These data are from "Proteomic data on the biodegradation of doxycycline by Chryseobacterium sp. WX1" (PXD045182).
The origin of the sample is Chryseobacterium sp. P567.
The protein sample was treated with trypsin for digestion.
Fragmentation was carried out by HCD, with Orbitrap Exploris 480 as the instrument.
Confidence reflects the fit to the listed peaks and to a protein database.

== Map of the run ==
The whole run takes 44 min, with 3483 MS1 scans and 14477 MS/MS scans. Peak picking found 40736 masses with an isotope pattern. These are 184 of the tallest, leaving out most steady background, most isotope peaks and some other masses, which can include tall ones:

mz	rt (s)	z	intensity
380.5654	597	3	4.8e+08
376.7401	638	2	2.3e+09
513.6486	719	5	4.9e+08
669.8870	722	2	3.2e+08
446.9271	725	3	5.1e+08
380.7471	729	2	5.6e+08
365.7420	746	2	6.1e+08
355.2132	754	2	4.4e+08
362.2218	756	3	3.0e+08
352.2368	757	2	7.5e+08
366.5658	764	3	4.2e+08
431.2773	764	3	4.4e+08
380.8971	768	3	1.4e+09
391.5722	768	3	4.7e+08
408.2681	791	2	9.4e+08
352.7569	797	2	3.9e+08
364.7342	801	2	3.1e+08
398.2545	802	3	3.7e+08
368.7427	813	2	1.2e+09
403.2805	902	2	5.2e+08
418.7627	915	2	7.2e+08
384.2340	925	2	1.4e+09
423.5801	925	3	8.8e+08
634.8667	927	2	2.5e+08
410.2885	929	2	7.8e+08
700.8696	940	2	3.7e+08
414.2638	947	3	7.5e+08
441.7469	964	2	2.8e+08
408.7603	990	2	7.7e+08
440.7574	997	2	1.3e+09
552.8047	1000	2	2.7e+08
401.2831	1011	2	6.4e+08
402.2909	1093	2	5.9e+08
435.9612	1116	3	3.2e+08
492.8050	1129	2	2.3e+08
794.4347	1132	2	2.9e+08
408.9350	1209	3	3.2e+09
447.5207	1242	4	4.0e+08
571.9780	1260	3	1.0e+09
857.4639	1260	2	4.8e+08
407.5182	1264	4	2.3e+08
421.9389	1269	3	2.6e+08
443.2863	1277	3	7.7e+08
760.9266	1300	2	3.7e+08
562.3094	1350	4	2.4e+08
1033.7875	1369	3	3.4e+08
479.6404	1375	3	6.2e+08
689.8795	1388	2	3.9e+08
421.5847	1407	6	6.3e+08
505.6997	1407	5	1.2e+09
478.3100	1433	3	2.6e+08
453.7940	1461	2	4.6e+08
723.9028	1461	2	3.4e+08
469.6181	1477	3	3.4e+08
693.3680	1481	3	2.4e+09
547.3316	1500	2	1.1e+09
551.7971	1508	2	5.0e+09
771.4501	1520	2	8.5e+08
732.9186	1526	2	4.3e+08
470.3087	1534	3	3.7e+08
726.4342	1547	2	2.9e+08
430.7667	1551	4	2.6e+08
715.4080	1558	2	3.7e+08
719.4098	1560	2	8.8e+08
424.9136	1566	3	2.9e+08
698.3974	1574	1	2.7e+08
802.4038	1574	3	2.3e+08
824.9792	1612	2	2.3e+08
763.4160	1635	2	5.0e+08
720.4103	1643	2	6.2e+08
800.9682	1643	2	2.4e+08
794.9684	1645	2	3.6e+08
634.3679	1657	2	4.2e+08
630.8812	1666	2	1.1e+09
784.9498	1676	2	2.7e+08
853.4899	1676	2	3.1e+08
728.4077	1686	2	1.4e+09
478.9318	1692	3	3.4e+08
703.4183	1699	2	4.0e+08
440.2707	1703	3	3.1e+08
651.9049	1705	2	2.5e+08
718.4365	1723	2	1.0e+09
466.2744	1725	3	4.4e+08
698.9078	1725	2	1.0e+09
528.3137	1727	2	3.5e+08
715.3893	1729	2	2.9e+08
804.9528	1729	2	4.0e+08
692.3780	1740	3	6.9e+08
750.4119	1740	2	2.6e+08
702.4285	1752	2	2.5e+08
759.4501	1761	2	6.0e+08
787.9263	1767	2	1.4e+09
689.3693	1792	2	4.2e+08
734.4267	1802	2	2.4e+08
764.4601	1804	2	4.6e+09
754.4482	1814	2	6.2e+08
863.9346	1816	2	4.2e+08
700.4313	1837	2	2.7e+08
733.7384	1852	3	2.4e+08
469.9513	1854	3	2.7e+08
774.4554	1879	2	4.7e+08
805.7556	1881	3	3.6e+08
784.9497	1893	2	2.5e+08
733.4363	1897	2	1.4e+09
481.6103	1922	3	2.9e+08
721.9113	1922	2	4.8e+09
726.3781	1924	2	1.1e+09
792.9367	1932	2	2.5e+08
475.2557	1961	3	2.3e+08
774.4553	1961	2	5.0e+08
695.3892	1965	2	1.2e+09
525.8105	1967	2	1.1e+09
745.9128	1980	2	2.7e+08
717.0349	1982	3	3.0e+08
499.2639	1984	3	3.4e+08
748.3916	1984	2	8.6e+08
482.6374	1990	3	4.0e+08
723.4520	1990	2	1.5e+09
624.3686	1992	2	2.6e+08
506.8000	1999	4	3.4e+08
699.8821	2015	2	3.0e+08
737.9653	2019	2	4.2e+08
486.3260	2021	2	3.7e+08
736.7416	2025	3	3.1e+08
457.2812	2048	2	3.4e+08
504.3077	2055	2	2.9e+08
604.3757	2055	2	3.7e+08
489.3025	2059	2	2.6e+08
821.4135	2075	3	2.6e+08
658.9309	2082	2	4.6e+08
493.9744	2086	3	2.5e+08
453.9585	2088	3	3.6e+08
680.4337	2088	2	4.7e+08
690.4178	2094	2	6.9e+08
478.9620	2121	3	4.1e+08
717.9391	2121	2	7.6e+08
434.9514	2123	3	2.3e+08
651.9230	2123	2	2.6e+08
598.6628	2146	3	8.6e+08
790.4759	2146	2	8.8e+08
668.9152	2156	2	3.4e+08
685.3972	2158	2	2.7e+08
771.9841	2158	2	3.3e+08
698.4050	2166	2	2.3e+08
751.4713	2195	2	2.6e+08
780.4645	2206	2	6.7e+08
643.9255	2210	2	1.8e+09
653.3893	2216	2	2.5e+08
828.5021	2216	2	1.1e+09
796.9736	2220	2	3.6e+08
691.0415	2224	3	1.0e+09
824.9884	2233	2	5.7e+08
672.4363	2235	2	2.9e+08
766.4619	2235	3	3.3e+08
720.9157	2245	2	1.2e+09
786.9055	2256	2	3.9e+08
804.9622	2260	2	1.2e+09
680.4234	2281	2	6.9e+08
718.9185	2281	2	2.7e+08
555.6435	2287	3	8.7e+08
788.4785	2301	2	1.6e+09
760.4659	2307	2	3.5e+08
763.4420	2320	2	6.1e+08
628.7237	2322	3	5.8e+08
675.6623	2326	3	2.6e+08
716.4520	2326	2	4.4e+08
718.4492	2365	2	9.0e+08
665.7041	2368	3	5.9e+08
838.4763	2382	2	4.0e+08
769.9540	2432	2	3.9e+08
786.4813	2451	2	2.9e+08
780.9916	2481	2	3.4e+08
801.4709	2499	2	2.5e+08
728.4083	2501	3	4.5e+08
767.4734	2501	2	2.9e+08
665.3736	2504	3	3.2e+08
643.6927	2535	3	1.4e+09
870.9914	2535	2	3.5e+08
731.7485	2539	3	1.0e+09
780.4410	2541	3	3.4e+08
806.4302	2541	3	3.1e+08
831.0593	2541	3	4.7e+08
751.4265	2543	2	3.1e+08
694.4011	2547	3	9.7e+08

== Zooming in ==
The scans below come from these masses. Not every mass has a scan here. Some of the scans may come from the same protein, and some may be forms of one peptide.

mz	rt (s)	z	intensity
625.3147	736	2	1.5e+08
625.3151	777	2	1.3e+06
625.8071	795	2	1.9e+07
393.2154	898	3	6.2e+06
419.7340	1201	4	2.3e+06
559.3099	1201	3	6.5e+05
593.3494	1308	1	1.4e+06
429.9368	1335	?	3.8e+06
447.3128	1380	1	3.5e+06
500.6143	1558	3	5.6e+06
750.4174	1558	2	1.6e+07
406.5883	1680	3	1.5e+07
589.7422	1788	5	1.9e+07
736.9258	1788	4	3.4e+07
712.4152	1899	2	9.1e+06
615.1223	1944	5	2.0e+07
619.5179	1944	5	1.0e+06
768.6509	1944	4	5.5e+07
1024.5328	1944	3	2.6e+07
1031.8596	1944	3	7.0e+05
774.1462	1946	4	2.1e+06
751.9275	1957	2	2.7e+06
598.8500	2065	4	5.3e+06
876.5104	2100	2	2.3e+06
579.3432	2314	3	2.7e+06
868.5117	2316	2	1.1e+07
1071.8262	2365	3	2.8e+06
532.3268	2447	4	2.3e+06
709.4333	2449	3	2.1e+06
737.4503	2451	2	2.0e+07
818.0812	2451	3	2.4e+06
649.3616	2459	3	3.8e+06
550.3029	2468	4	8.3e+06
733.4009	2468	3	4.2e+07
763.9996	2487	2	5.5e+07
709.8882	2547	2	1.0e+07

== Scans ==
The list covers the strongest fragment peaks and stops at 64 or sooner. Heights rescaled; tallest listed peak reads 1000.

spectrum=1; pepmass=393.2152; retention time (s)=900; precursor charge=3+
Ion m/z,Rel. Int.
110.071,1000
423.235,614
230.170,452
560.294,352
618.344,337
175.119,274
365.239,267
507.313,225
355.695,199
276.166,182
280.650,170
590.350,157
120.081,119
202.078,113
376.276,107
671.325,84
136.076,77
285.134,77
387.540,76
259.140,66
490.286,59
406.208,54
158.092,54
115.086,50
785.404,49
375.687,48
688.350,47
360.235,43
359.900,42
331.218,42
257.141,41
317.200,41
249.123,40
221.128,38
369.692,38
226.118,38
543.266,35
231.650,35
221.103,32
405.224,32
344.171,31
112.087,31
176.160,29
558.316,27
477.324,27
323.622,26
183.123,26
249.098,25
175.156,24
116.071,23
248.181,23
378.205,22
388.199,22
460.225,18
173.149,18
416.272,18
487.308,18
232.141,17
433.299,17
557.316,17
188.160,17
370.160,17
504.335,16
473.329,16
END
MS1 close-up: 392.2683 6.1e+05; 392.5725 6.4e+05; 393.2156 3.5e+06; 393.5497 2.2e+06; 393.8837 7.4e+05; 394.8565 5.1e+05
Call: (tmt)-YPQHFTR [very high]
Protein: AraC family transcriptional regulator (EG352_12170, A0A5R9PLP7, Chryseobacterium indologenes)
Fragment annotation:
110.071  immonium H
112.087  immonium R-NH3
120.081  immonium F
136.076  immonium Y
158.092  y1-NH3
175.119  y1
221.128  int. FT-CO
226.118  int. PQ
230.170  intact tag
249.123  int. FT
257.141  int. HF-CO
259.140  y2-NH3
276.166  y2
280.650  y4(2+)
285.134  int. HF
365.239  a1
369.692  b4-NH3(2+)
378.205  b4(2+)
387.540  precursor-NH3(3+)
405.224  y3-H2O
406.208  y3-NH3
423.235  y3
490.286  b2
543.266  y4-NH3
560.294  y4
590.350  a3
618.344  b3
671.325  y5-NH3
688.350  y5
785.404  y6

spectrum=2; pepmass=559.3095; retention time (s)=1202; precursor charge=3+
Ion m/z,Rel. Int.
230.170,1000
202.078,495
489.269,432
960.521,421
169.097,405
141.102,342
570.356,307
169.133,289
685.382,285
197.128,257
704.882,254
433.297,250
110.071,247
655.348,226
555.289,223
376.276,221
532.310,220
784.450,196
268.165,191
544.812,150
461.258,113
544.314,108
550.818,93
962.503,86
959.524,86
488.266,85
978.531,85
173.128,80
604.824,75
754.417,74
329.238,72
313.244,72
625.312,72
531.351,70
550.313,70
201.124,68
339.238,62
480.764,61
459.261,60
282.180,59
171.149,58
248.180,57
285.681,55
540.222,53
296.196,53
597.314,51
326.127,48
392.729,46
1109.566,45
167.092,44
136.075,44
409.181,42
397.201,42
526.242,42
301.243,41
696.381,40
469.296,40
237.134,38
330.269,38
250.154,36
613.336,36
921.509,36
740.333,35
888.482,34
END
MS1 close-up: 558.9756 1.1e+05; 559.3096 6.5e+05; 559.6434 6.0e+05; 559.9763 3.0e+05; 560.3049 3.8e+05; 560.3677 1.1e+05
Call: APVVTVMGHVDHGK(tmt) [very high]
Protein: Translation initiation factor IF-2 (infB, A0A411DR33, Chryseobacterium indologenes)
Fragment annotation:
110.071  immonium H
141.102  a2
169.097  b2
169.133  int. PV-CO
173.128  int. VT-CO
197.128  int. PV
201.124  int. VT
230.170  intact tag
237.134  int. HV
250.154  b3-H2O
268.165  b3
285.681  y3(2+)
296.196  int. PVV
326.127  int. MGH
376.276  y1
392.729  y5(2+)
409.181  int. GHVD
433.297  y2
461.258  y6(2+)
480.764  y7-H2O(2+)
555.289  y8(2+)
570.356  y3
604.824  y9(2+)
655.348  y10(2+)
685.382  y4
704.882  y11(2+)
754.417  y12(2+)
784.450  y5
921.509  y6
960.521  y7-H2O
978.531  y7
1109.566  y8

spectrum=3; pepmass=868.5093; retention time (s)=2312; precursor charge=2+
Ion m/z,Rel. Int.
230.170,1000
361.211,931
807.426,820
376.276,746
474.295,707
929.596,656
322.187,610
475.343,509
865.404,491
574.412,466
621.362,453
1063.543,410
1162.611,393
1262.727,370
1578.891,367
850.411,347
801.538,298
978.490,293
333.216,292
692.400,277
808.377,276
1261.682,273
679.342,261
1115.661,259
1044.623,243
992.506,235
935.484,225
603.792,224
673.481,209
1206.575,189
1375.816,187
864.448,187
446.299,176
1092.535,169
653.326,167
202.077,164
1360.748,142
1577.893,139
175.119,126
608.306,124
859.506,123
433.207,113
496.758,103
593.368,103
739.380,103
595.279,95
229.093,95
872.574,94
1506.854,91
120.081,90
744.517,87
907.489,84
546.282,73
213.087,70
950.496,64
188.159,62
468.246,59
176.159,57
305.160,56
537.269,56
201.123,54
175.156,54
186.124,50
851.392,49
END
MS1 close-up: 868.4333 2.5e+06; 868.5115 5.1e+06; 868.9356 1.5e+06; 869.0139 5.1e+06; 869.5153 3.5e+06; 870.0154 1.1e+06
Call: (tmt)-MIFADGAGAVVVK(tmt) [very high]
Protein: Ketoacyl-ACP synthase III (EU348_09125, A0A411DLU5, Chryseobacterium indologenes)
Fragment annotation:
120.081  immonium F
230.170  intact tag
333.216  a1
361.211  b1
376.276  y1
446.299  a2
474.295  b2
475.343  y2
574.412  y3
593.368  a3
621.362  b3
673.481  y4
692.400  b4
744.517  y5
801.538  y6
807.426  b5
859.506  precursor-H2O(2+)
864.448  b6
872.574  y7
907.489  a7
929.596  y8
935.484  b7
992.506  b8
1044.623  y9
1063.543  b9
1115.661  y10
1162.611  b10
1261.682  b11
1262.727  y11
1360.748  b12
1375.816  y12

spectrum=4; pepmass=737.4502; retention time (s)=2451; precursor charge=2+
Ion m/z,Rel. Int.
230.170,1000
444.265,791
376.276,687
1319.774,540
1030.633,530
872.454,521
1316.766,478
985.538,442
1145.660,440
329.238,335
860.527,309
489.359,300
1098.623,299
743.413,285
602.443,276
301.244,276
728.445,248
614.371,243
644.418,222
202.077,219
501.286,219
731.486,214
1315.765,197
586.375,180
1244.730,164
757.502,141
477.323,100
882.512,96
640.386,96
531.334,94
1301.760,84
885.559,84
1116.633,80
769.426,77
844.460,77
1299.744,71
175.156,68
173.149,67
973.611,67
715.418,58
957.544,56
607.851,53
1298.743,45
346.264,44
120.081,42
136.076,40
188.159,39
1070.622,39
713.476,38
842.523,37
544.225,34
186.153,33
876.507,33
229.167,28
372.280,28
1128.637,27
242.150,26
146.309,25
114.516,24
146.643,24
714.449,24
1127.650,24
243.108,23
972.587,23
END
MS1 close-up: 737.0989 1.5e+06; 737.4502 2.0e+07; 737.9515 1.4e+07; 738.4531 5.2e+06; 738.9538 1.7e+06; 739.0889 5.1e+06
Call: (tmt)-VDGIEELLK(tmt) [very high]
Protein: Alpha-amylase (SAMN05421785_102255, A0A1N7LIC0, Chryseobacterium gambrini)
Fragment annotation:
230.170  intact tag
301.244  a1
329.238  b1
376.276  y1
444.265  b2
489.359  y2
501.286  b3
586.375  a4
602.443  y3
614.371  b4
713.476  y4-H2O
715.418  a5
728.445  precursor-H2O(2+)
731.486  y4
743.413  b5
842.523  y5-H2O
844.460  a6
860.527  y5
872.454  b6
957.544  a7
973.611  y6
985.538  b7
1030.633  y7
1070.622  a8
1098.623  b8
1127.650  y8-H2O
1128.637  y8-NH3
1145.660  y8

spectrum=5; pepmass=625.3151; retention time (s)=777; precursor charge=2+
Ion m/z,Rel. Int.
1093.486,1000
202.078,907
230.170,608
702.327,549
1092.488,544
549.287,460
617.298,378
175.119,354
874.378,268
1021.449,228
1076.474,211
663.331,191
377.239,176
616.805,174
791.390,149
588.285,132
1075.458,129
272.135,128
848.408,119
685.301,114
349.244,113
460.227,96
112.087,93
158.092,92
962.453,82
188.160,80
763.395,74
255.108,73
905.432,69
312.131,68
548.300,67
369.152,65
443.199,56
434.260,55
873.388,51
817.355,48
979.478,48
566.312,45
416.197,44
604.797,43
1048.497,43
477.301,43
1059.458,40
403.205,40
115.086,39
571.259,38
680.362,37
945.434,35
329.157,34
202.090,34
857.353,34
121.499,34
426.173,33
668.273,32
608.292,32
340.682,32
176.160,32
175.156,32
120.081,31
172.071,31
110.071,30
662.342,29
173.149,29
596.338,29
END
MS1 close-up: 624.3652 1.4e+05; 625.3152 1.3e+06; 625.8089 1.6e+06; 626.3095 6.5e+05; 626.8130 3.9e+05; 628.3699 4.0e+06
Call: (tmt)-FGNNQGGGNR [very high]
Protein: Translation initiation factor IF-2 (infB, A0A411DR33, Chryseobacterium indologenes)
Fragment annotation:
112.087  immonium R-NH3
120.081  immonium F
158.092  y1-NH3
172.071  int. GGG
175.119  y1
230.170  intact tag
272.135  y2-NH3
329.157  y3-NH3
349.244  a1
377.239  b1
403.205  y4
434.260  b2
443.199  y5-NH3
460.227  y5
548.300  b3
571.259  y6-NH3
588.285  y6
616.805  precursor-NH3(2+)
662.342  b4
685.301  y7-NH3
702.327  y7
873.388  y9

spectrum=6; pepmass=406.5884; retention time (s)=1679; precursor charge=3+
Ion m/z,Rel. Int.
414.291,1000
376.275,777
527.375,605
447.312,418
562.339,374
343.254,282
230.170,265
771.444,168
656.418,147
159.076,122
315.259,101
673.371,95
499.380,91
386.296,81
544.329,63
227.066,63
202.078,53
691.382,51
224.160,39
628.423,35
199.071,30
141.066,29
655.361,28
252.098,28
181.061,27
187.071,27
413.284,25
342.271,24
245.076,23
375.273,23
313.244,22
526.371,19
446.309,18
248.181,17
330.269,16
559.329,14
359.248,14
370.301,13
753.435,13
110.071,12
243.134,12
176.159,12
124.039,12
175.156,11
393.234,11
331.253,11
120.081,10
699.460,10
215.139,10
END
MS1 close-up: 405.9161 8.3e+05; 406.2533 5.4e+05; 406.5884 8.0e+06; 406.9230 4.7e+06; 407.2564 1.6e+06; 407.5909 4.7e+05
Call: (tmt)-IALEDAK(tmt) [high]
Protein: Ketoacyl-ACP synthase III (EU348_09125, A0A411DLU5, Chryseobacterium indologenes)
Fragment annotation:
159.076  int. DA-CO
187.071  int. DA
215.139  int. LE-CO
224.160  y2(2+)
227.066  int. ED-H2O
230.170  intact tag
243.134  int. LE
245.076  int. ED
315.259  a1
343.254  b1
359.248  y1-NH3
376.275  y1
386.296  a2
414.291  b2
447.312  y2
499.380  a3
527.375  b3
544.329  y3-H2O
562.339  y3
628.423  a4
656.418  b4
673.371  y4-H2O
691.382  y4
753.435  b5-H2O
771.444  b5

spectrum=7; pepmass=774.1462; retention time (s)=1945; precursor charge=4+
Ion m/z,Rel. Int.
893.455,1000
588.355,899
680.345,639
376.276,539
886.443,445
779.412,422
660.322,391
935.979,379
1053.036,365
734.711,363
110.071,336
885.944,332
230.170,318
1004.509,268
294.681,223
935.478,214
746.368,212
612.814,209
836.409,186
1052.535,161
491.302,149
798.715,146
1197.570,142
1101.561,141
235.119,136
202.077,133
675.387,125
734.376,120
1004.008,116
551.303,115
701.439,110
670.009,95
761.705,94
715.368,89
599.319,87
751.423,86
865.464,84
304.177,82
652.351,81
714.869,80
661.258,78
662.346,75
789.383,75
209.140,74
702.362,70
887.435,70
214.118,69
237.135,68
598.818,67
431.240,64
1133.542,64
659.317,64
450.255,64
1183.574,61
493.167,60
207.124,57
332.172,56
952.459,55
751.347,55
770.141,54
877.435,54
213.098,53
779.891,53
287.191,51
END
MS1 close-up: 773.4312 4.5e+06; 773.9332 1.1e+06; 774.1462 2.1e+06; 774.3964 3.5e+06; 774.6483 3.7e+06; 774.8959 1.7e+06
Call: (tmt)-GYTEVNPPHVVNEASGFGTGQLPDK(tmt), carrying a sodium ion in place of a proton (+21.982 Da) at an undetermined site [high]
Protein: Serine--tRNA ligase (EU348_13285, A0A411DP65, Chryseobacterium indologenes)
Fragment annotation:
110.071  immonium H
207.124  int. PH-CO
209.140  int. HV-CO
214.118  int. VN
230.170  intact tag
235.119  int. PH
237.135  int. HV
287.191  b1
294.681  y3(2+)
332.172  int. PPH
376.276  y1
431.240  int. PPHV
450.255  b2
491.302  y2
551.303  b3
588.355  y3
612.814  b9(2+)
652.351  a4
662.346  b10(2+)
680.345  b4
701.439  y4
734.376  y19(3+)
751.423  a5
779.412  b5
836.409  y14(2+)
865.464  a6
877.435  y15-NH3(2+)
885.944  y15(2+)
886.443  y15(2+) 13C
893.455  b6
935.478  y16(2+)
935.979  y16(2+) 13C
1004.008  y17(2+)
1004.509  y17(2+) 13C
1052.535  y18(2+)
1053.036  y18(2+) 13C

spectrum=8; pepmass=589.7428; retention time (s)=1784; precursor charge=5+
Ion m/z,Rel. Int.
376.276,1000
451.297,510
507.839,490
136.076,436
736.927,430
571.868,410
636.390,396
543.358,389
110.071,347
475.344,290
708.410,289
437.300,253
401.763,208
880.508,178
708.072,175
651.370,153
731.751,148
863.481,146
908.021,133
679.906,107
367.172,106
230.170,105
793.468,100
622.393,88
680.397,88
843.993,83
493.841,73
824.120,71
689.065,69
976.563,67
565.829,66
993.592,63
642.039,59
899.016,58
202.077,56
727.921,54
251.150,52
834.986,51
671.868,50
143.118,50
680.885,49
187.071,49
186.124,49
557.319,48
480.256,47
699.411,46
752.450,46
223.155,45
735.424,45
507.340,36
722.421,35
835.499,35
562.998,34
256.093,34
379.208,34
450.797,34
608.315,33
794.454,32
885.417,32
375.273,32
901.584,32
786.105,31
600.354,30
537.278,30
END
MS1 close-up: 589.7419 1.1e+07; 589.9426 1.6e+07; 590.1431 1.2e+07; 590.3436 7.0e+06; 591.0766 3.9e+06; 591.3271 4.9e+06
Call: (tmt)-K(tmt)TNVIAGESGGITQHIGAYNVK(tmt) [very high]
Protein: Translation initiation factor IF-2 (infB, A0A411DR33, Chryseobacterium indologenes)
Fragment annotation:
110.071  immonium H
136.076  immonium Y
187.071  int. GE
223.155  int. HI-CO
230.170  intact tag
251.150  int. HI
367.172  int. TQH
376.276  y1
379.208  int. QHI
401.763  b3(2+)
451.297  b4(2+)
475.344  y2
480.256  int. ITQH
507.839  b5(2+)
543.358  b6(2+)
557.319  y8-NH3(2+)
565.829  y8(2+)
571.868  b7(2+)
636.390  b8(2+)
651.370  b15(3+)
671.868  y10-NH3(2+)
679.906  b9(2+)
689.065  b16(3+)
699.411  b10-H2O(2+)
708.072  b17(3+)
708.410  b10(2+)
727.921  b11-H2O(2+)
731.751  b18(3+)
735.424  y4-NH3
736.927  b11(2+)
752.450  y4
786.105  b19(3+)
793.468  b12(2+)
824.120  b20(3+)
834.986  b13-H2O(2+)
843.993  b13(2+)
863.481  y6-NH3
880.508  y6
899.016  b14-H2O(2+)
901.584  b4
908.021  b14(2+)
993.592  y7

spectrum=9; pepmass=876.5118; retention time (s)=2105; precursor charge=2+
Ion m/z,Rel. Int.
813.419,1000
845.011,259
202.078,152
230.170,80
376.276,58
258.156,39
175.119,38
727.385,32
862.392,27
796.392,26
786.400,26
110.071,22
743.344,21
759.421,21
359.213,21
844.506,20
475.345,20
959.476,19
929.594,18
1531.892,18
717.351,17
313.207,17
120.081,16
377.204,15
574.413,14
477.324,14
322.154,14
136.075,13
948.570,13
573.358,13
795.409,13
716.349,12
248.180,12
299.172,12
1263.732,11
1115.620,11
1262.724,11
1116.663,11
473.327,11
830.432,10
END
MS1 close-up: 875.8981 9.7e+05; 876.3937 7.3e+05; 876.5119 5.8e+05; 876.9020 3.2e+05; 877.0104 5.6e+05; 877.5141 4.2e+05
Compared with scan 3, this peptide measures about 16.00 Da heavier. Recurring here: scan 3's y1, y2, y3, y8 and y11.
Call: (tmt)-M(ox)IFADGAGAVVVK(tmt) [high]
Protein: Ketoacyl-ACP synthase III (EU348_09125, A0A411DLU5, Chryseobacterium indologenes)
Fragment annotation:
120.081  immonium F
230.170  intact tag
376.276  y1
377.204  b1
475.345  y2
573.358  b3-CH4SO
574.413  y3
759.421  b5-CH4SO
844.506  precursor-CH4SO(2+)
929.594  y8
1262.724  y11
1263.732  y11 13C

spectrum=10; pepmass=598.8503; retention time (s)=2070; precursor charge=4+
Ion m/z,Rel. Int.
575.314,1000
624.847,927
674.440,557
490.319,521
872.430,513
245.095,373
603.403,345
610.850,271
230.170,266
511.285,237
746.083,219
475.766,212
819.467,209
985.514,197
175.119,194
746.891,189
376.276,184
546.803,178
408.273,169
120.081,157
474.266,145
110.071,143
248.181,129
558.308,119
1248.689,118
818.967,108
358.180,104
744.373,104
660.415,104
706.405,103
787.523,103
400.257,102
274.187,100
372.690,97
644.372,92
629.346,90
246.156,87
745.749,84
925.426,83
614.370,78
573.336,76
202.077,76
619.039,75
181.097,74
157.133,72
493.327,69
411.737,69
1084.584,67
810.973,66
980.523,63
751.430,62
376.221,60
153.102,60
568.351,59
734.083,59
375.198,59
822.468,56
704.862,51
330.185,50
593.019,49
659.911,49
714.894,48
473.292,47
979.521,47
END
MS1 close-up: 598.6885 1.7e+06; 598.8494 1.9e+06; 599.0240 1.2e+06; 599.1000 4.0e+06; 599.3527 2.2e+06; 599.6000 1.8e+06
Call: (tmt)-EAIAHAQAAGVPM(ox)IIAINK(tmt) [very high]
Protein: Translation initiation factor IF-2 (infB, A0A411DR33, Chryseobacterium indologenes)
Fragment annotation:
110.071  immonium H
230.170  intact tag
245.095  int. PM(ox)
358.180  int. PM(ox)I
376.221  b5(2+)
376.276  y1
411.737  b6(2+)
473.292  y2-NH3
475.766  b7(2+)
490.319  y2
511.285  b8(2+)
546.803  b9(2+)
575.314  b10(2+)
603.403  y3
614.370  b4
624.847  b11(2+)
674.440  y4
746.891  b13(2+)
751.430  b5
787.523  y5
822.468  b6
1248.689  b11

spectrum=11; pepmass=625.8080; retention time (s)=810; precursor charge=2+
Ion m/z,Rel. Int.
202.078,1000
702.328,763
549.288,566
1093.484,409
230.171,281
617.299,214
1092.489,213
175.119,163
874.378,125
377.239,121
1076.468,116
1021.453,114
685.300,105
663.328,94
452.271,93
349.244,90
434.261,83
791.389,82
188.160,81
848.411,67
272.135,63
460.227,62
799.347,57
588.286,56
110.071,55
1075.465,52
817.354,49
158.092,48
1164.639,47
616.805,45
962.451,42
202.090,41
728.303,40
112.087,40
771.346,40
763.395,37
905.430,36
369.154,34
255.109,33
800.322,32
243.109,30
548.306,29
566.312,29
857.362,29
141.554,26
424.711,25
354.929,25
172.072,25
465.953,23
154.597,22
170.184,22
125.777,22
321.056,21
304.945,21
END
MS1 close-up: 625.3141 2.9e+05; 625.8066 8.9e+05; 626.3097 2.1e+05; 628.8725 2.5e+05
Compared with scan 5, this peptide measures about 0.99 Da heavier. Shared peaks include scan 5's b1, b2, y1, y5, y6 and y7. Shifted by that mass: scan 5's b3 to 549.288, b4 to 663.328, y9 to 874.378.
Call: (tmt)-FGN(deam)NQGGGNR [very high]
Protein: Translation initiation factor IF-2 (infB, A0A411DR33, Chryseobacterium indologenes)
Fragment annotation:
112.087  immonium R-NH3
158.092  y1-NH3
172.072  int. GN
175.119  y1
230.171  intact tag
243.109  int. NQ
272.135  y2-NH3
349.244  a1
377.239  b1
434.261  b2
460.227  y5
549.288  b3
588.286  y6
616.805  precursor-H2O(2+)
617.299  precursor-NH3(2+)
663.328  b4
685.300  y7-NH3
702.328  y7
763.395  a5
791.389  b5
800.322  y8-NH3
817.354  y8
848.411  b6
874.378  y9
905.430  b7
962.451  b8

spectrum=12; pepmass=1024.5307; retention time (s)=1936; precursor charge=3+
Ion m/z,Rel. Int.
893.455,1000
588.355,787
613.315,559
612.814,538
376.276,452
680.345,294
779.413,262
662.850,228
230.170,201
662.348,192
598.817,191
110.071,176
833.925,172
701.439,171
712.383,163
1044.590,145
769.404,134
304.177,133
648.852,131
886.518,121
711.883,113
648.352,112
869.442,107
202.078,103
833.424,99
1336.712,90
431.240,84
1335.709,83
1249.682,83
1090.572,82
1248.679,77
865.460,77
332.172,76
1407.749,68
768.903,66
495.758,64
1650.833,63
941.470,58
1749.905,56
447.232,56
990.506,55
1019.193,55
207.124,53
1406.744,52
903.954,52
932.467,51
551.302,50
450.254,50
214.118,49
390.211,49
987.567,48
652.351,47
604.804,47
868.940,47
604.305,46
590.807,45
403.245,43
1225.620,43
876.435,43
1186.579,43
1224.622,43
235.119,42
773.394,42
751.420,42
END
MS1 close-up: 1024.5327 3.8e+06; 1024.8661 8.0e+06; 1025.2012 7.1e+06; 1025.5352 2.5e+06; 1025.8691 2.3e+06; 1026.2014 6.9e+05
Relative to scan 7, this peptide measures about 21.99 Da lighter. Recurring here: scan 7's b4, b5, b6, b9(2+), b10(2+), y1, y3 and y4.
Call: (tmt)-GYTEVNPPHVVNEASGFGTGQLPDK(tmt) [very high]
Protein: Serine--tRNA ligase (EU348_13285, A0A411DP65, Chryseobacterium indologenes)
Fragment annotation:
110.071  immonium H
207.124  int. PH-CO
214.118  int. VN
230.170  intact tag
235.119  int. PH
332.172  int. PPH
376.276  y1
431.240  int. PPHV
450.254  b2
551.302  b3
588.355  y3
604.305  b9-NH3(2+)
604.804  b9-NH3(2+) 13C
612.814  b9(2+)
613.315  b9(2+) 13C
652.351  a4
662.348  b10(2+)
662.850  b10(2+) 13C
680.345  b4
701.439  y4
711.883  b11(2+)
712.383  b11(2+) 13C
751.420  a5
768.903  b12(2+)
779.413  b5
833.424  b13(2+)
833.925  b13(2+) 13C
865.460  a6
868.940  b14(2+)
876.435  b6-NH3
886.518  y6
893.455  b6
903.954  b15-NH3(2+)
987.567  y7
990.506  b7
1044.590  y8
1224.622  b9
1225.620  b9 13C
1248.679  y10
1249.682  y10 13C
1335.709  y11
1336.712  y11 13C
1406.744  y12
1407.749  y12 13C

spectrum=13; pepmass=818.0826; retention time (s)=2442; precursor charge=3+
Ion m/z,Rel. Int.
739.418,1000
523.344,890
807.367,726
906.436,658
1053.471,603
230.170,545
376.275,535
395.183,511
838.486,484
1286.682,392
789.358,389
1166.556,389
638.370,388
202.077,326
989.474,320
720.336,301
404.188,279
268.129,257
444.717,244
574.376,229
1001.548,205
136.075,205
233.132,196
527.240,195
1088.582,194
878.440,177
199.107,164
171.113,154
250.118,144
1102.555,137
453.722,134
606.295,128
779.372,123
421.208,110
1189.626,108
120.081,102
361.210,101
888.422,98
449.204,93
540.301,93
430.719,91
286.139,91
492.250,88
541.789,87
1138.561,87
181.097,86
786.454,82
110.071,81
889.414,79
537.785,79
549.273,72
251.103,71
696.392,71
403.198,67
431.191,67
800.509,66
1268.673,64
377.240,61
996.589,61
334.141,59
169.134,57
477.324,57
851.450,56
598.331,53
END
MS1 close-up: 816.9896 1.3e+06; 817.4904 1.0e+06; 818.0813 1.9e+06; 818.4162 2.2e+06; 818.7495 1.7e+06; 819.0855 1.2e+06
Call: (tmt)-MMGGNSVM(ox)LPTSYVTDFK(tmt) [very high]
Protein: Aminotransferase (EG352_01660, A0AAD0YSR4, Chryseobacterium indologenes)
Fragment annotation:
120.081  immonium F
136.075  immonium Y
171.113  int. PT-CO
181.097  int. PT-H2O
199.107  int. PT
230.170  intact tag
251.103  int. SY
268.129  int. PTS-H2O
286.139  int. PTS
334.141  int. SVM(ox)
361.210  b1
376.275  y1
449.204  int. PTSY
492.250  b2
523.344  y2
549.273  b3
606.295  b4
638.370  y3
720.336  b5
739.418  y4
779.372  a6
789.358  b6-H2O
807.367  b6
838.486  y5
878.440  a7
888.422  b7-H2O
889.414  b7-NH3
906.436  b7
989.474  b8-CH4SO
1001.548  y6
1053.471  b8
1088.582  y7
1102.555  b9-CH4SO
1138.561  a9
1166.556  b9
1189.626  y8
1268.673  y9-H2O
1286.682  y9

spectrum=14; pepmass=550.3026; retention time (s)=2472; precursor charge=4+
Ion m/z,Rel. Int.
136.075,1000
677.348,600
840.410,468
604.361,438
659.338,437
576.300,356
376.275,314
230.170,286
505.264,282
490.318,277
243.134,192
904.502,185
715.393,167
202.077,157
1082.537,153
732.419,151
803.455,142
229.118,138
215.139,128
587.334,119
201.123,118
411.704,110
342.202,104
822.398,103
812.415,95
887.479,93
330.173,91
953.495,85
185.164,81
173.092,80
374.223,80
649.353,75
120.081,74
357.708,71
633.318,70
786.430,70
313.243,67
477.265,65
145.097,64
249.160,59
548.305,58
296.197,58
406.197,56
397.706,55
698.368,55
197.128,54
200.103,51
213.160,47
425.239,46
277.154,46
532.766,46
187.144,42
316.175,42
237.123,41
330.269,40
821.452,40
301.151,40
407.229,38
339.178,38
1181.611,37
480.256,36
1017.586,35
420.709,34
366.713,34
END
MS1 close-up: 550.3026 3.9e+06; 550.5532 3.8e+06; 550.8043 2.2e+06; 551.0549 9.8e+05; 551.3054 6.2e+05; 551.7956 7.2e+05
Call: (tmt)-SGMATYLEVITAQNNK(tmt) [very high]
Protein: TolC family protein (EU348_18555, A0A411DRT3, Chryseobacterium indologenes)
Fragment annotation:
136.075  immonium Y
145.097  int. AT-CO
173.092  int. AT
185.164  int. VI-CO
187.144  int. IT-CO
197.128  int. IT-H2O
200.103  int. AQ
201.123  int. EV-CO
213.160  int. VI
215.139  int. IT
229.118  int. EV
230.170  intact tag
243.134  int. LE
249.160  int. YL-CO
277.154  int. YL
301.151  int. TAQ
342.202  int. LEV
366.713  y4(2+)
374.223  b2
376.275  y1
406.197  int. YLE
477.265  a3
490.318  y2
505.264  b3
548.305  a4
576.300  b4
587.334  y3-NH3
604.361  y3
649.353  a5
659.338  b5-H2O
677.348  b5
715.393  y4-NH3
732.419  y4
786.430  y5-NH3
803.455  y5
812.415  a6
822.398  b6-H2O
840.410  b6
887.479  y6-NH3
904.502  y6
953.495  b7
1017.586  y7
1082.537  b8
1181.611  b9

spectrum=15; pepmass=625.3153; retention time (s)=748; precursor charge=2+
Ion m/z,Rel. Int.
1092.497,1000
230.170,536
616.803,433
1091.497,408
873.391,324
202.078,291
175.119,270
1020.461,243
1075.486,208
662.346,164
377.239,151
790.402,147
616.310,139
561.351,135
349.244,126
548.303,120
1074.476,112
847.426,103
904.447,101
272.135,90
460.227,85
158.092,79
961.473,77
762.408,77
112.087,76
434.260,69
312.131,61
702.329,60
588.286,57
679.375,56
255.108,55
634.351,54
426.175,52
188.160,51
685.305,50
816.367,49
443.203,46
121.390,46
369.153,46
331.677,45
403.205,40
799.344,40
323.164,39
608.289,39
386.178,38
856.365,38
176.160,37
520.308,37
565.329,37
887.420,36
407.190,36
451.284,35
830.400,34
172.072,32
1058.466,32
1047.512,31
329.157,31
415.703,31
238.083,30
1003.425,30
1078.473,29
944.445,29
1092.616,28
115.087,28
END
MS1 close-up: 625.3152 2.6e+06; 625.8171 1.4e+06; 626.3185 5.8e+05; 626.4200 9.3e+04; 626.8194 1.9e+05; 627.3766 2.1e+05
The same precursor as scan 5 and at about the same time. The peaks in common include scan 5's b3, b4, y1, y4, y5, y6, y7 and y9.
Call: (tmt)-FGNNQGGGNR [very high]
Protein: Translation initiation factor IF-2 (infB, A0A411DR33, Chryseobacterium indologenes)
Fragment annotation:
112.087  immonium R-NH3
158.092  y1-NH3
172.072  int. GN
175.119  y1
230.170  intact tag
272.135  y2-NH3
329.157  y3-NH3
349.244  a1
377.239  b1
386.178  y4-NH3
403.205  y4
434.260  b2
443.203  y5-NH3
460.227  y5
520.308  a3
548.303  b3
588.286  y6
616.310  precursor-H2O(2+)
616.803  precursor-NH3(2+)
634.351  a4
662.346  b4
685.305  y7-NH3
702.329  y7
762.408  a5
790.402  b5
799.344  y8-NH3
816.367  y8
830.400  b6-NH3
847.426  b6
856.365  y9-NH3
873.391  y9
887.420  b7-NH3
904.447  b7
944.445  b8-NH3
961.473  b8

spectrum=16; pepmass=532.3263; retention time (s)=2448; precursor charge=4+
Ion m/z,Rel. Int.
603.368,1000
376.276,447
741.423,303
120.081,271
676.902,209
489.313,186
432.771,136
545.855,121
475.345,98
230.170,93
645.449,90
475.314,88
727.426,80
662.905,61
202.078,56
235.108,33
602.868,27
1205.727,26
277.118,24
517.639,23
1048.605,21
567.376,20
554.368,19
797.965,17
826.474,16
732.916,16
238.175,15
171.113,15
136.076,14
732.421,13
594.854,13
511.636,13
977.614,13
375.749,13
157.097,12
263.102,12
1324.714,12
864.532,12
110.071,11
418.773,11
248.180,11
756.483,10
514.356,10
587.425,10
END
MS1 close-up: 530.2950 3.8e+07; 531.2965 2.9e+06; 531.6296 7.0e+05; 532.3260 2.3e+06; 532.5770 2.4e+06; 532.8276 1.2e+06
Call: (tmt)-K(tmt)YNLIDFELGVK(tmt) [very high]
Protein: Serine--tRNA ligase (EU348_13285, A0A411DP65, Chryseobacterium indologenes)
Fragment annotation:
120.081  immonium F
136.076  immonium Y
157.097  int. GV
171.113  int. LG
230.170  intact tag
235.108  int. DF-CO
238.175  y2(2+)
263.102  int. DF
277.118  int. FE
375.749  b2(2+)
376.276  y1
432.771  b3(2+)
475.345  y2
489.313  b4(2+)
514.356  y3-H2O
545.855  b5(2+)
587.425  b1
594.854  b6-NH3(2+)
603.368  b6(2+)
645.449  y4
676.902  b7(2+)
732.421  b8-H2O(2+)
732.916  b8-NH3(2+)
741.423  b8(2+)
756.483  y5-H2O
797.965  b9(2+)
826.474  b10(2+)
864.532  b3
977.614  b4
1205.727  b6

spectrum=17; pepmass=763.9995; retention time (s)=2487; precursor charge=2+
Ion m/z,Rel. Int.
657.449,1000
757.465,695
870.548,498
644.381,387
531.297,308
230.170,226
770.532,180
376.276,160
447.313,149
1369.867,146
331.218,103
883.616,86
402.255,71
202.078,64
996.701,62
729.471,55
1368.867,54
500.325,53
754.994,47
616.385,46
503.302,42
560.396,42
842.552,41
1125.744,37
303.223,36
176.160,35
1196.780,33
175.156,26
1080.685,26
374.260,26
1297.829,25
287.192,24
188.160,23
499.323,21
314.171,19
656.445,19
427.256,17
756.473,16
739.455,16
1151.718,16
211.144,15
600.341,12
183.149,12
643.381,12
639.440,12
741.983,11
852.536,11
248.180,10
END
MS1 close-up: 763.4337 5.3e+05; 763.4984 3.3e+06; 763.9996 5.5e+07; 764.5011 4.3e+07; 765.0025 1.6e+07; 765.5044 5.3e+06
Call: (tmt)-TAELLIPLAK(tmt) [very high]
Protein: TolC family protein (EU348_18555, A0A411DRT3, Chryseobacterium indologenes)
Fragment annotation:
183.149  int. IP-CO
211.144  int. IP
230.170  intact tag
303.223  a1
314.171  int. AEL
331.218  b1
374.260  a2
376.276  y1
402.255  b2
427.256  int. AELL
447.313  y2
503.302  a3
531.297  b3
560.396  y3
616.385  a4
639.440  y4-H2O
644.381  b4
657.449  y4
729.471  a5
739.455  b5-H2O
754.994  precursor-H2O(2+)
757.465  b5
770.532  y5
842.552  a6
852.536  b6-H2O
870.548  b6
883.616  y6
996.701  y7
1080.685  b8
1125.744  y8
1151.718  b9
1196.780  y9

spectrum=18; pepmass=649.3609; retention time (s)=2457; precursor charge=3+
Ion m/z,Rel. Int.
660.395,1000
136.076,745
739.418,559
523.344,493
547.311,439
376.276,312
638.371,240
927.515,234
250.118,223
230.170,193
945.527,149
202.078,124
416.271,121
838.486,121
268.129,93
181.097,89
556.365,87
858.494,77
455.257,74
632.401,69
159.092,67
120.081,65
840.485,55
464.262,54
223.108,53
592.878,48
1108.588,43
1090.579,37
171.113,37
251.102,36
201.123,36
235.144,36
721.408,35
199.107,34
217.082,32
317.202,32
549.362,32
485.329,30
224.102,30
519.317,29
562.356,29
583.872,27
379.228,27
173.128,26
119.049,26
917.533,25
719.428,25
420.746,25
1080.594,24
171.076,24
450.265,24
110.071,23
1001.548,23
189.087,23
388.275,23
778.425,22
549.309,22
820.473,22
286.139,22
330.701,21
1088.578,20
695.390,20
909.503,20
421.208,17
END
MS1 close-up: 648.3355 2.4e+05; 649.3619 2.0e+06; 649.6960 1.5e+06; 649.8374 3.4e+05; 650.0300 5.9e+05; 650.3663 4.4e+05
Against scan 13, the neutral mass is about 506.17 Da lighter. The peaks in common include scan 13's y1, y2, y3, y4, y5, y6 and y7. Shifted by that mass: that scan's b8 to 547.311 (b3 here), b9 to 660.395 (b4 here).
Call: (tmt)-SVMLPTSYVTDFK(tmt) [very high]
Protein: Aminotransferase (EG352_01660, A0AAD0YSR4, Chryseobacterium indologenes)
Fragment annotation:
120.081  immonium F
136.076  immonium Y
171.076  int. TS-H2O
171.113  int. PT-CO
173.128  int. VT-CO
181.097  int. PT-H2O
189.087  int. TS
199.107  int. PT
201.123  int. VT
217.082  int. TD
223.108  int. SY-CO
230.170  intact tag
251.102  int. SY
268.129  int. PTS-H2O
286.139  int. PTS
317.202  b1
376.276  y1
388.275  a2
416.271  b2
519.317  a3
523.344  y2
547.311  b3
632.401  a4
638.371  y3
660.395  b4
721.408  y4-H2O
739.418  y4
820.473  y5-H2O
838.486  y5
840.485  b6-H2O
858.494  b6
917.533  a7
927.515  b7-H2O
945.527  b7
1001.548  y6
1080.594  a8
1088.578  y7
1090.579  b8-H2O
1108.588  b8

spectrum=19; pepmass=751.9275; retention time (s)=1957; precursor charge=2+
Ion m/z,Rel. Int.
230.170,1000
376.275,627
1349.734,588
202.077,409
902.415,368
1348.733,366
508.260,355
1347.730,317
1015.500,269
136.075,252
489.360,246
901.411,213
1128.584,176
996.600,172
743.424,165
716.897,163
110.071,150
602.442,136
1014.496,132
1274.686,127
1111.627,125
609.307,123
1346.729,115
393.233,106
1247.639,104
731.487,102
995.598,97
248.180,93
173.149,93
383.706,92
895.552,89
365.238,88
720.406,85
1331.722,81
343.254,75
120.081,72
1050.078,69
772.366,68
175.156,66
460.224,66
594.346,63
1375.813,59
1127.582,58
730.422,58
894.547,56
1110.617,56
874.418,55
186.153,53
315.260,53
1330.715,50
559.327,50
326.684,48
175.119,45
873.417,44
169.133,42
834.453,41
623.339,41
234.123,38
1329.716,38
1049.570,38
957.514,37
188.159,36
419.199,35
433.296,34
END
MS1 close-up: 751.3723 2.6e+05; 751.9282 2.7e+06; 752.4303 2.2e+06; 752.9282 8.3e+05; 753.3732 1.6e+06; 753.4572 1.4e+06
Call: (tmt)-YDTYEIIK(tmt) [very high]
Protein: Acyl-CoA carboxylase subunit beta (EU348_13850, A0A411DPF5, Chryseobacterium indologenes)
Fragment annotation:
136.075  immonium Y
230.170  intact tag
365.238  a1
376.275  y1
393.233  b1
489.360  y2
508.260  b2
602.442  y3
609.307  b3
731.487  y4
772.366  b4
873.417  a5
894.547  y5
901.411  b5
995.598  y6
1014.496  b6
1110.617  y7
1127.582  b7

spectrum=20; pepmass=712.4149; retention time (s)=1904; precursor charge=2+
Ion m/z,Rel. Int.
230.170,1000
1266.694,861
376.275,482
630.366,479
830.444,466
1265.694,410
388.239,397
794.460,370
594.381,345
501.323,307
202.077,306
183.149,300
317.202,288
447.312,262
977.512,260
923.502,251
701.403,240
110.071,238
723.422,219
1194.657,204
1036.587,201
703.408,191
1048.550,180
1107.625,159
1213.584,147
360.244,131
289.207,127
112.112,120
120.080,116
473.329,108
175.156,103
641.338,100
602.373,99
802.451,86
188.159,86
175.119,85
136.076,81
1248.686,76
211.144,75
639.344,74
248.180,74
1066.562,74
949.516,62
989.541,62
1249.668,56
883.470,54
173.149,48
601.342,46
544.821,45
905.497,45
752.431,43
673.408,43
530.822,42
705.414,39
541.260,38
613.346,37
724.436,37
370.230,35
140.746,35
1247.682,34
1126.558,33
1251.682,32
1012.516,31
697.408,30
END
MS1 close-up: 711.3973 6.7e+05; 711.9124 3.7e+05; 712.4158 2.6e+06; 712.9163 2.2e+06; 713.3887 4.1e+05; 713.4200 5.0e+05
Call: (tmt)-SALEAEFAK(tmt) [very high]
Protein: Translation initiation factor IF-2 (infB, A0A411DR33, Chryseobacterium indologenes)
Fragment annotation:
120.080  immonium F
230.170  intact tag
289.207  a1
317.202  b1
360.244  a2
370.230  b2-H2O
376.275  y1
388.239  b2
447.312  y2
473.329  a3
501.323  b3
594.381  y3
602.373  a4
630.366  b4
673.408  a5
701.403  b5
703.408  precursor-H2O(2+)
705.414  y4-H2O
723.422  y4
794.460  y5
802.451  a6
830.444  b6
905.497  y6-H2O
923.502  y6
949.516  a7
977.512  b7
1036.587  y7
1048.550  b8
1107.625  y8

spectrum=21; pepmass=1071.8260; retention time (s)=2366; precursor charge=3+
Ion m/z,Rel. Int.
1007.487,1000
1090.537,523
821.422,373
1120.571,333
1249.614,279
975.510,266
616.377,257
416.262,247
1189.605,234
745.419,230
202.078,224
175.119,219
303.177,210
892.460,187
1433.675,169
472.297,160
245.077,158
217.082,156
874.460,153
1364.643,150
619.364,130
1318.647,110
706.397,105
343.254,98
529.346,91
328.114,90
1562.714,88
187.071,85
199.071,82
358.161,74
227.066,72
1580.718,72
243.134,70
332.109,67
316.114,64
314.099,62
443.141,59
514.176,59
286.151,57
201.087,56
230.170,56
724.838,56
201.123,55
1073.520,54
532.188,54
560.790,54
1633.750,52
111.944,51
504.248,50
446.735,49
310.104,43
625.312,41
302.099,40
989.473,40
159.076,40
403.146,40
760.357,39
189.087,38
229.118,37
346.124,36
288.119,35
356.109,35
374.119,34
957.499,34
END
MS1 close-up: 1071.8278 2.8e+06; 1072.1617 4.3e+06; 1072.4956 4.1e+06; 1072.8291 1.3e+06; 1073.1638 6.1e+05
Call: (tmt)-IEFSDADLEDTDAEDEVDTEESLLQR [very high]
Protein: Translation initiation factor IF-2 (infB, A0A411DR33, Chryseobacterium indologenes)
Fragment annotation:
159.076  int. DA-CO
175.119  y1
187.071  int. DA
189.087  int. DT-CO
199.071  int. DT-H2O
201.087  int. AE
201.123  int. SL
217.082  int. DT
227.066  int. ED-H2O
229.118  int. DL
230.170  intact tag
243.134  int. LE
245.077  int. ED
286.151  y2-NH3
288.119  int. TDA
302.099  int. DAD
303.177  y2
314.099  int. DTD-H2O
316.114  int. DAE
328.114  int. EDT-H2O
332.109  int. DTD
343.254  b1
346.124  int. EDT
356.109  int. EDE-H2O
358.161  int. DLE
374.119  int. EDE
403.146  int. DTDA
416.262  y3
472.297  b2
529.346  y4
616.377  y5
619.364  b3
706.397  b4
745.419  y6
821.422  b5
874.460  y7
892.460  b6
957.499  y8-H2O
975.510  y8
989.473  b7-H2O
1007.487  b7
1090.537  y9
1120.571  b8
1189.605  y10
1249.614  b9
1318.647  y11
1364.643  b10
1433.675  y12
1562.714  y13
1580.718  b12
1633.750  y14

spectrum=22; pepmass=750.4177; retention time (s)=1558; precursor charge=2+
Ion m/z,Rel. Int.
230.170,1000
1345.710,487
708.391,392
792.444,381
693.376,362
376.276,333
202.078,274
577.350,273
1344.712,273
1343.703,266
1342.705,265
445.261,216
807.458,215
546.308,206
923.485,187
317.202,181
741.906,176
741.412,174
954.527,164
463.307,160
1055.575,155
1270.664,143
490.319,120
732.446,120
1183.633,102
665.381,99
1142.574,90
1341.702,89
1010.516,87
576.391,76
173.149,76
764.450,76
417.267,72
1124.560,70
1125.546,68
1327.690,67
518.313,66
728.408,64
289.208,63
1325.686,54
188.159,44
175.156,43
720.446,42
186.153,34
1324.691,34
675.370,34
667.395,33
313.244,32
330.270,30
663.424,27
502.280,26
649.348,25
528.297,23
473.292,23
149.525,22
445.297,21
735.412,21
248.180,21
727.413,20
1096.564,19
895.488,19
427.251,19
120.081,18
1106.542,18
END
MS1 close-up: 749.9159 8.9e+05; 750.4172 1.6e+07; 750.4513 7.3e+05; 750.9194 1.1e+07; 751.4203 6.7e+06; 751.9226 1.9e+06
Call: (tmt)-SQTFVMSNK(tmt) [very high]
Protein: Aminotransferase (EG352_01660, A0AAD0YSR4, Chryseobacterium indologenes)
Fragment annotation:
120.081  immonium F
230.170  intact tag
289.208  a1
317.202  b1
376.276  y1
417.267  a2
427.251  b2-H2O
445.261  b2
473.292  y2-NH3
490.319  y2
518.313  a3
546.308  b3
577.350  y3
665.381  a4
675.370  b4-H2O
693.376  b4
708.391  y4
741.412  precursor-H2O(2+)
741.906  precursor-NH3(2+)
764.450  a5
792.444  b5
807.458  y5
895.488  a6
923.485  b6
954.527  y6
1010.516  b7
1055.575  y7
1096.564  a8
1106.542  b8-H2O
1124.560  b8
1183.633  y8

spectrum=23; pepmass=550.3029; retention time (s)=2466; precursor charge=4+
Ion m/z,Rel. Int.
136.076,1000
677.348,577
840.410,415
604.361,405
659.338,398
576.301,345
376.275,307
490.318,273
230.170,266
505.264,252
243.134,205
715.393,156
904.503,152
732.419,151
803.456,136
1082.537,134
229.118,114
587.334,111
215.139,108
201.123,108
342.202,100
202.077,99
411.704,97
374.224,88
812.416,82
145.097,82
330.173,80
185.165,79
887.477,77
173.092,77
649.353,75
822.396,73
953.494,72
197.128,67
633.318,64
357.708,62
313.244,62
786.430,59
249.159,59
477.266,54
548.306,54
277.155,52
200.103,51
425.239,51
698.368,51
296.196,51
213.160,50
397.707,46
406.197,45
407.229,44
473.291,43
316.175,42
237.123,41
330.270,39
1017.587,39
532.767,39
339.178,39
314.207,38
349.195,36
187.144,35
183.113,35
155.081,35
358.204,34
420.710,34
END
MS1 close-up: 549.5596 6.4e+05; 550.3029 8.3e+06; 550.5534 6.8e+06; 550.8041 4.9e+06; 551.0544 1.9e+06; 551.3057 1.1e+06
The same precursor as scan 14 and at about the same time. The peaks in common include that scan's b8, y1, y2, y3, y4, y5, y6 and y7.
Call: (tmt)-SGMATYLEVITAQNNK(tmt) [very high]
Protein: TolC family protein (EU348_18555, A0A411DRT3, Chryseobacterium indologenes)
Fragment annotation:
136.076  immonium Y
145.097  int. AT-CO
155.081  int. AT-H2O
173.092  int. AT
185.165  int. VI-CO
187.144  int. IT-CO
197.128  int. IT-H2O
200.103  int. AQ
201.123  int. EV-CO
213.160  int. VI
215.139  int. IT
229.118  int. EV
230.170  intact tag
243.134  int. LE
249.159  int. YL-CO
277.155  int. YL
296.196  int. VIT-H2O
314.207  int. VIT
342.202  int. LEV
358.204  y4-NH3(2+)
374.224  b2
376.275  y1
406.197  int. YLE
473.291  y2-NH3
477.266  a3
490.318  y2
505.264  b3
548.306  a4
576.301  b4
587.334  y3-NH3
604.361  y3
649.353  a5
659.338  b5-H2O
677.348  b5
715.393  y4-NH3
732.419  y4
786.430  y5-NH3
803.456  y5
812.416  a6
822.396  b6-H2O
840.410  b6
887.477  y6-NH3
904.503  y6
953.494  b7
1017.587  y7
1082.537  b8

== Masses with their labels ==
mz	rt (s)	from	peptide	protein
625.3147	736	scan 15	(tmt)-FGNNQGGGNR	infB
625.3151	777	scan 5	(tmt)-FGNNQGGGNR	infB
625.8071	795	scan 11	(tmt)-FGN(deam)NQGGGNR	infB
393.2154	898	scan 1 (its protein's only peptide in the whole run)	(tmt)-YPQHFTR	AraC family transcriptional regulator (A0A5R9PLP7) (rests on one peptide)
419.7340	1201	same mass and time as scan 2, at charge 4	APVVTVMGHVDHGK(tmt)	infB
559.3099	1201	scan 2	APVVTVMGHVDHGK(tmt)	infB
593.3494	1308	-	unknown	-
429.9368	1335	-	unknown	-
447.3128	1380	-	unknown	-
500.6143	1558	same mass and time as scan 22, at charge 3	(tmt)-SQTFVMSNK(tmt)	Aminotransferase (A0AAD0YSR4)
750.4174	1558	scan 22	(tmt)-SQTFVMSNK(tmt)	Aminotransferase (A0AAD0YSR4)
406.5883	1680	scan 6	(tmt)-IALEDAK(tmt)	Ketoacyl-ACP synthase III (A0A411DLU5)
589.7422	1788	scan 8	(tmt)-K(tmt)TNVIAGESGGITQHIGAYNVK(tmt)	infB
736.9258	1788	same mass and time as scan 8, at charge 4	(tmt)-K(tmt)TNVIAGESGGITQHIGAYNVK(tmt)	infB
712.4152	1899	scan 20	(tmt)-SALEAEFAK(tmt)	infB
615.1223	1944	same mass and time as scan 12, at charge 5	(tmt)-GYTEVNPPHVVNEASGFGTGQLPDK(tmt)	Serine--tRNA ligase (A0A411DP65)
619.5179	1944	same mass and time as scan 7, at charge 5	(tmt)-GYTEVNPPHVVNEASGFGTGQLPDK(tmt), carrying a sodium ion in place of a proton (+21.982 Da) at an undetermined site	Serine--tRNA ligase (A0A411DP65)
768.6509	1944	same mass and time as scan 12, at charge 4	(tmt)-GYTEVNPPHVVNEASGFGTGQLPDK(tmt)	Serine--tRNA ligase (A0A411DP65)
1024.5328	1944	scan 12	(tmt)-GYTEVNPPHVVNEASGFGTGQLPDK(tmt)	Serine--tRNA ligase (A0A411DP65)
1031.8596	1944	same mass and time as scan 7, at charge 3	(tmt)-GYTEVNPPHVVNEASGFGTGQLPDK(tmt) and a sodium ion in place of a proton (+21.982 Da), position not fixed by the fragments	Serine--tRNA ligase (A0A411DP65)
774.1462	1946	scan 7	(tmt)-GYTEVNPPHVVNEASGFGTGQLPDK(tmt) + a sodium ion in place of a proton (+21.982 Da) (site open)	Serine--tRNA ligase (A0A411DP65)
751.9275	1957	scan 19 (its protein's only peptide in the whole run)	(tmt)-YDTYEIIK(tmt)	Acyl-CoA carboxylase subunit beta (A0A411DPF5) (rests on one peptide)
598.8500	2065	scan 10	(tmt)-EAIAHAQAAGVPM(ox)IIAINK(tmt)	infB
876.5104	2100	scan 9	(tmt)-M(ox)IFADGAGAVVVK(tmt)	Ketoacyl-ACP synthase III (A0A411DLU5)
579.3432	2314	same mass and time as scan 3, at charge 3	(tmt)-MIFADGAGAVVVK(tmt)	Ketoacyl-ACP synthase III (A0A411DLU5)
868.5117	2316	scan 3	(tmt)-MIFADGAGAVVVK(tmt)	Ketoacyl-ACP synthase III (A0A411DLU5)
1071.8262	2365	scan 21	(tmt)-IEFSDADLEDTDAEDEVDTEESLLQR	infB
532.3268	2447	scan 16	(tmt)-K(tmt)YNLIDFELGVK(tmt)	Serine--tRNA ligase (A0A411DP65)
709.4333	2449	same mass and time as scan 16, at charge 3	(tmt)-K(tmt)YNLIDFELGVK(tmt)	Serine--tRNA ligase (A0A411DP65)
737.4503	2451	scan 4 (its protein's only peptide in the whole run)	(tmt)-VDGIEELLK(tmt)	Alpha-amylase (A0A1N7LIC0) (rests on one peptide)
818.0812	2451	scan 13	(tmt)-MMGGNSVM(ox)LPTSYVTDFK(tmt)	Aminotransferase (A0AAD0YSR4)
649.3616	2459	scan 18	(tmt)-SVMLPTSYVTDFK(tmt)	Aminotransferase (A0AAD0YSR4)
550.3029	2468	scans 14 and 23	(tmt)-SGMATYLEVITAQNNK(tmt)	TolC family protein (A0A411DRT3)
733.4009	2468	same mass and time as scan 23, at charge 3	(tmt)-SGMATYLEVITAQNNK(tmt)	TolC family protein (A0A411DRT3)
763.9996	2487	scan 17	(tmt)-TAELLIPLAK(tmt)	TolC family protein (A0A411DRT3)
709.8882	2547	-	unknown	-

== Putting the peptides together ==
- Scans 2, 5, 8, 10, 11, 15, 20 and 21: 6 peptides of Translation initiation factor IF-2 (infB, A0A411DR33, Chryseobacterium indologenes). These scans cover residues 45-53, 319-328, 461-500, 509-530 and 578-596 of its 989 residues.
- Scans 3, 6 and 9: 2 peptides of Ketoacyl-ACP synthase III (EU348_09125, A0A411DLU5, Chryseobacterium indologenes). These scans cover residues 75-81 and 177-189 of its 357 residues.
- Scans 7, 12 and 16: 2 peptides of Serine--tRNA ligase (EU348_13285, A0A411DP65, Chryseobacterium indologenes). These scans cover residues 149-160 and 192-216 of its 422 residues.
- Scans 13, 18 and 22: 3 peptides of Aminotransferase (EG352_01660, A0AAD0YSR4, Chryseobacterium indologenes). These scans cover residues 14-22 and 134-151 of its 398 residues.
- Scans 14, 17 and 23: 2 peptides of TolC family protein (EU348_18555, A0A411DRT3, Chryseobacterium indologenes). These scans cover residues 234-243 and 426-441 of its 471 residues.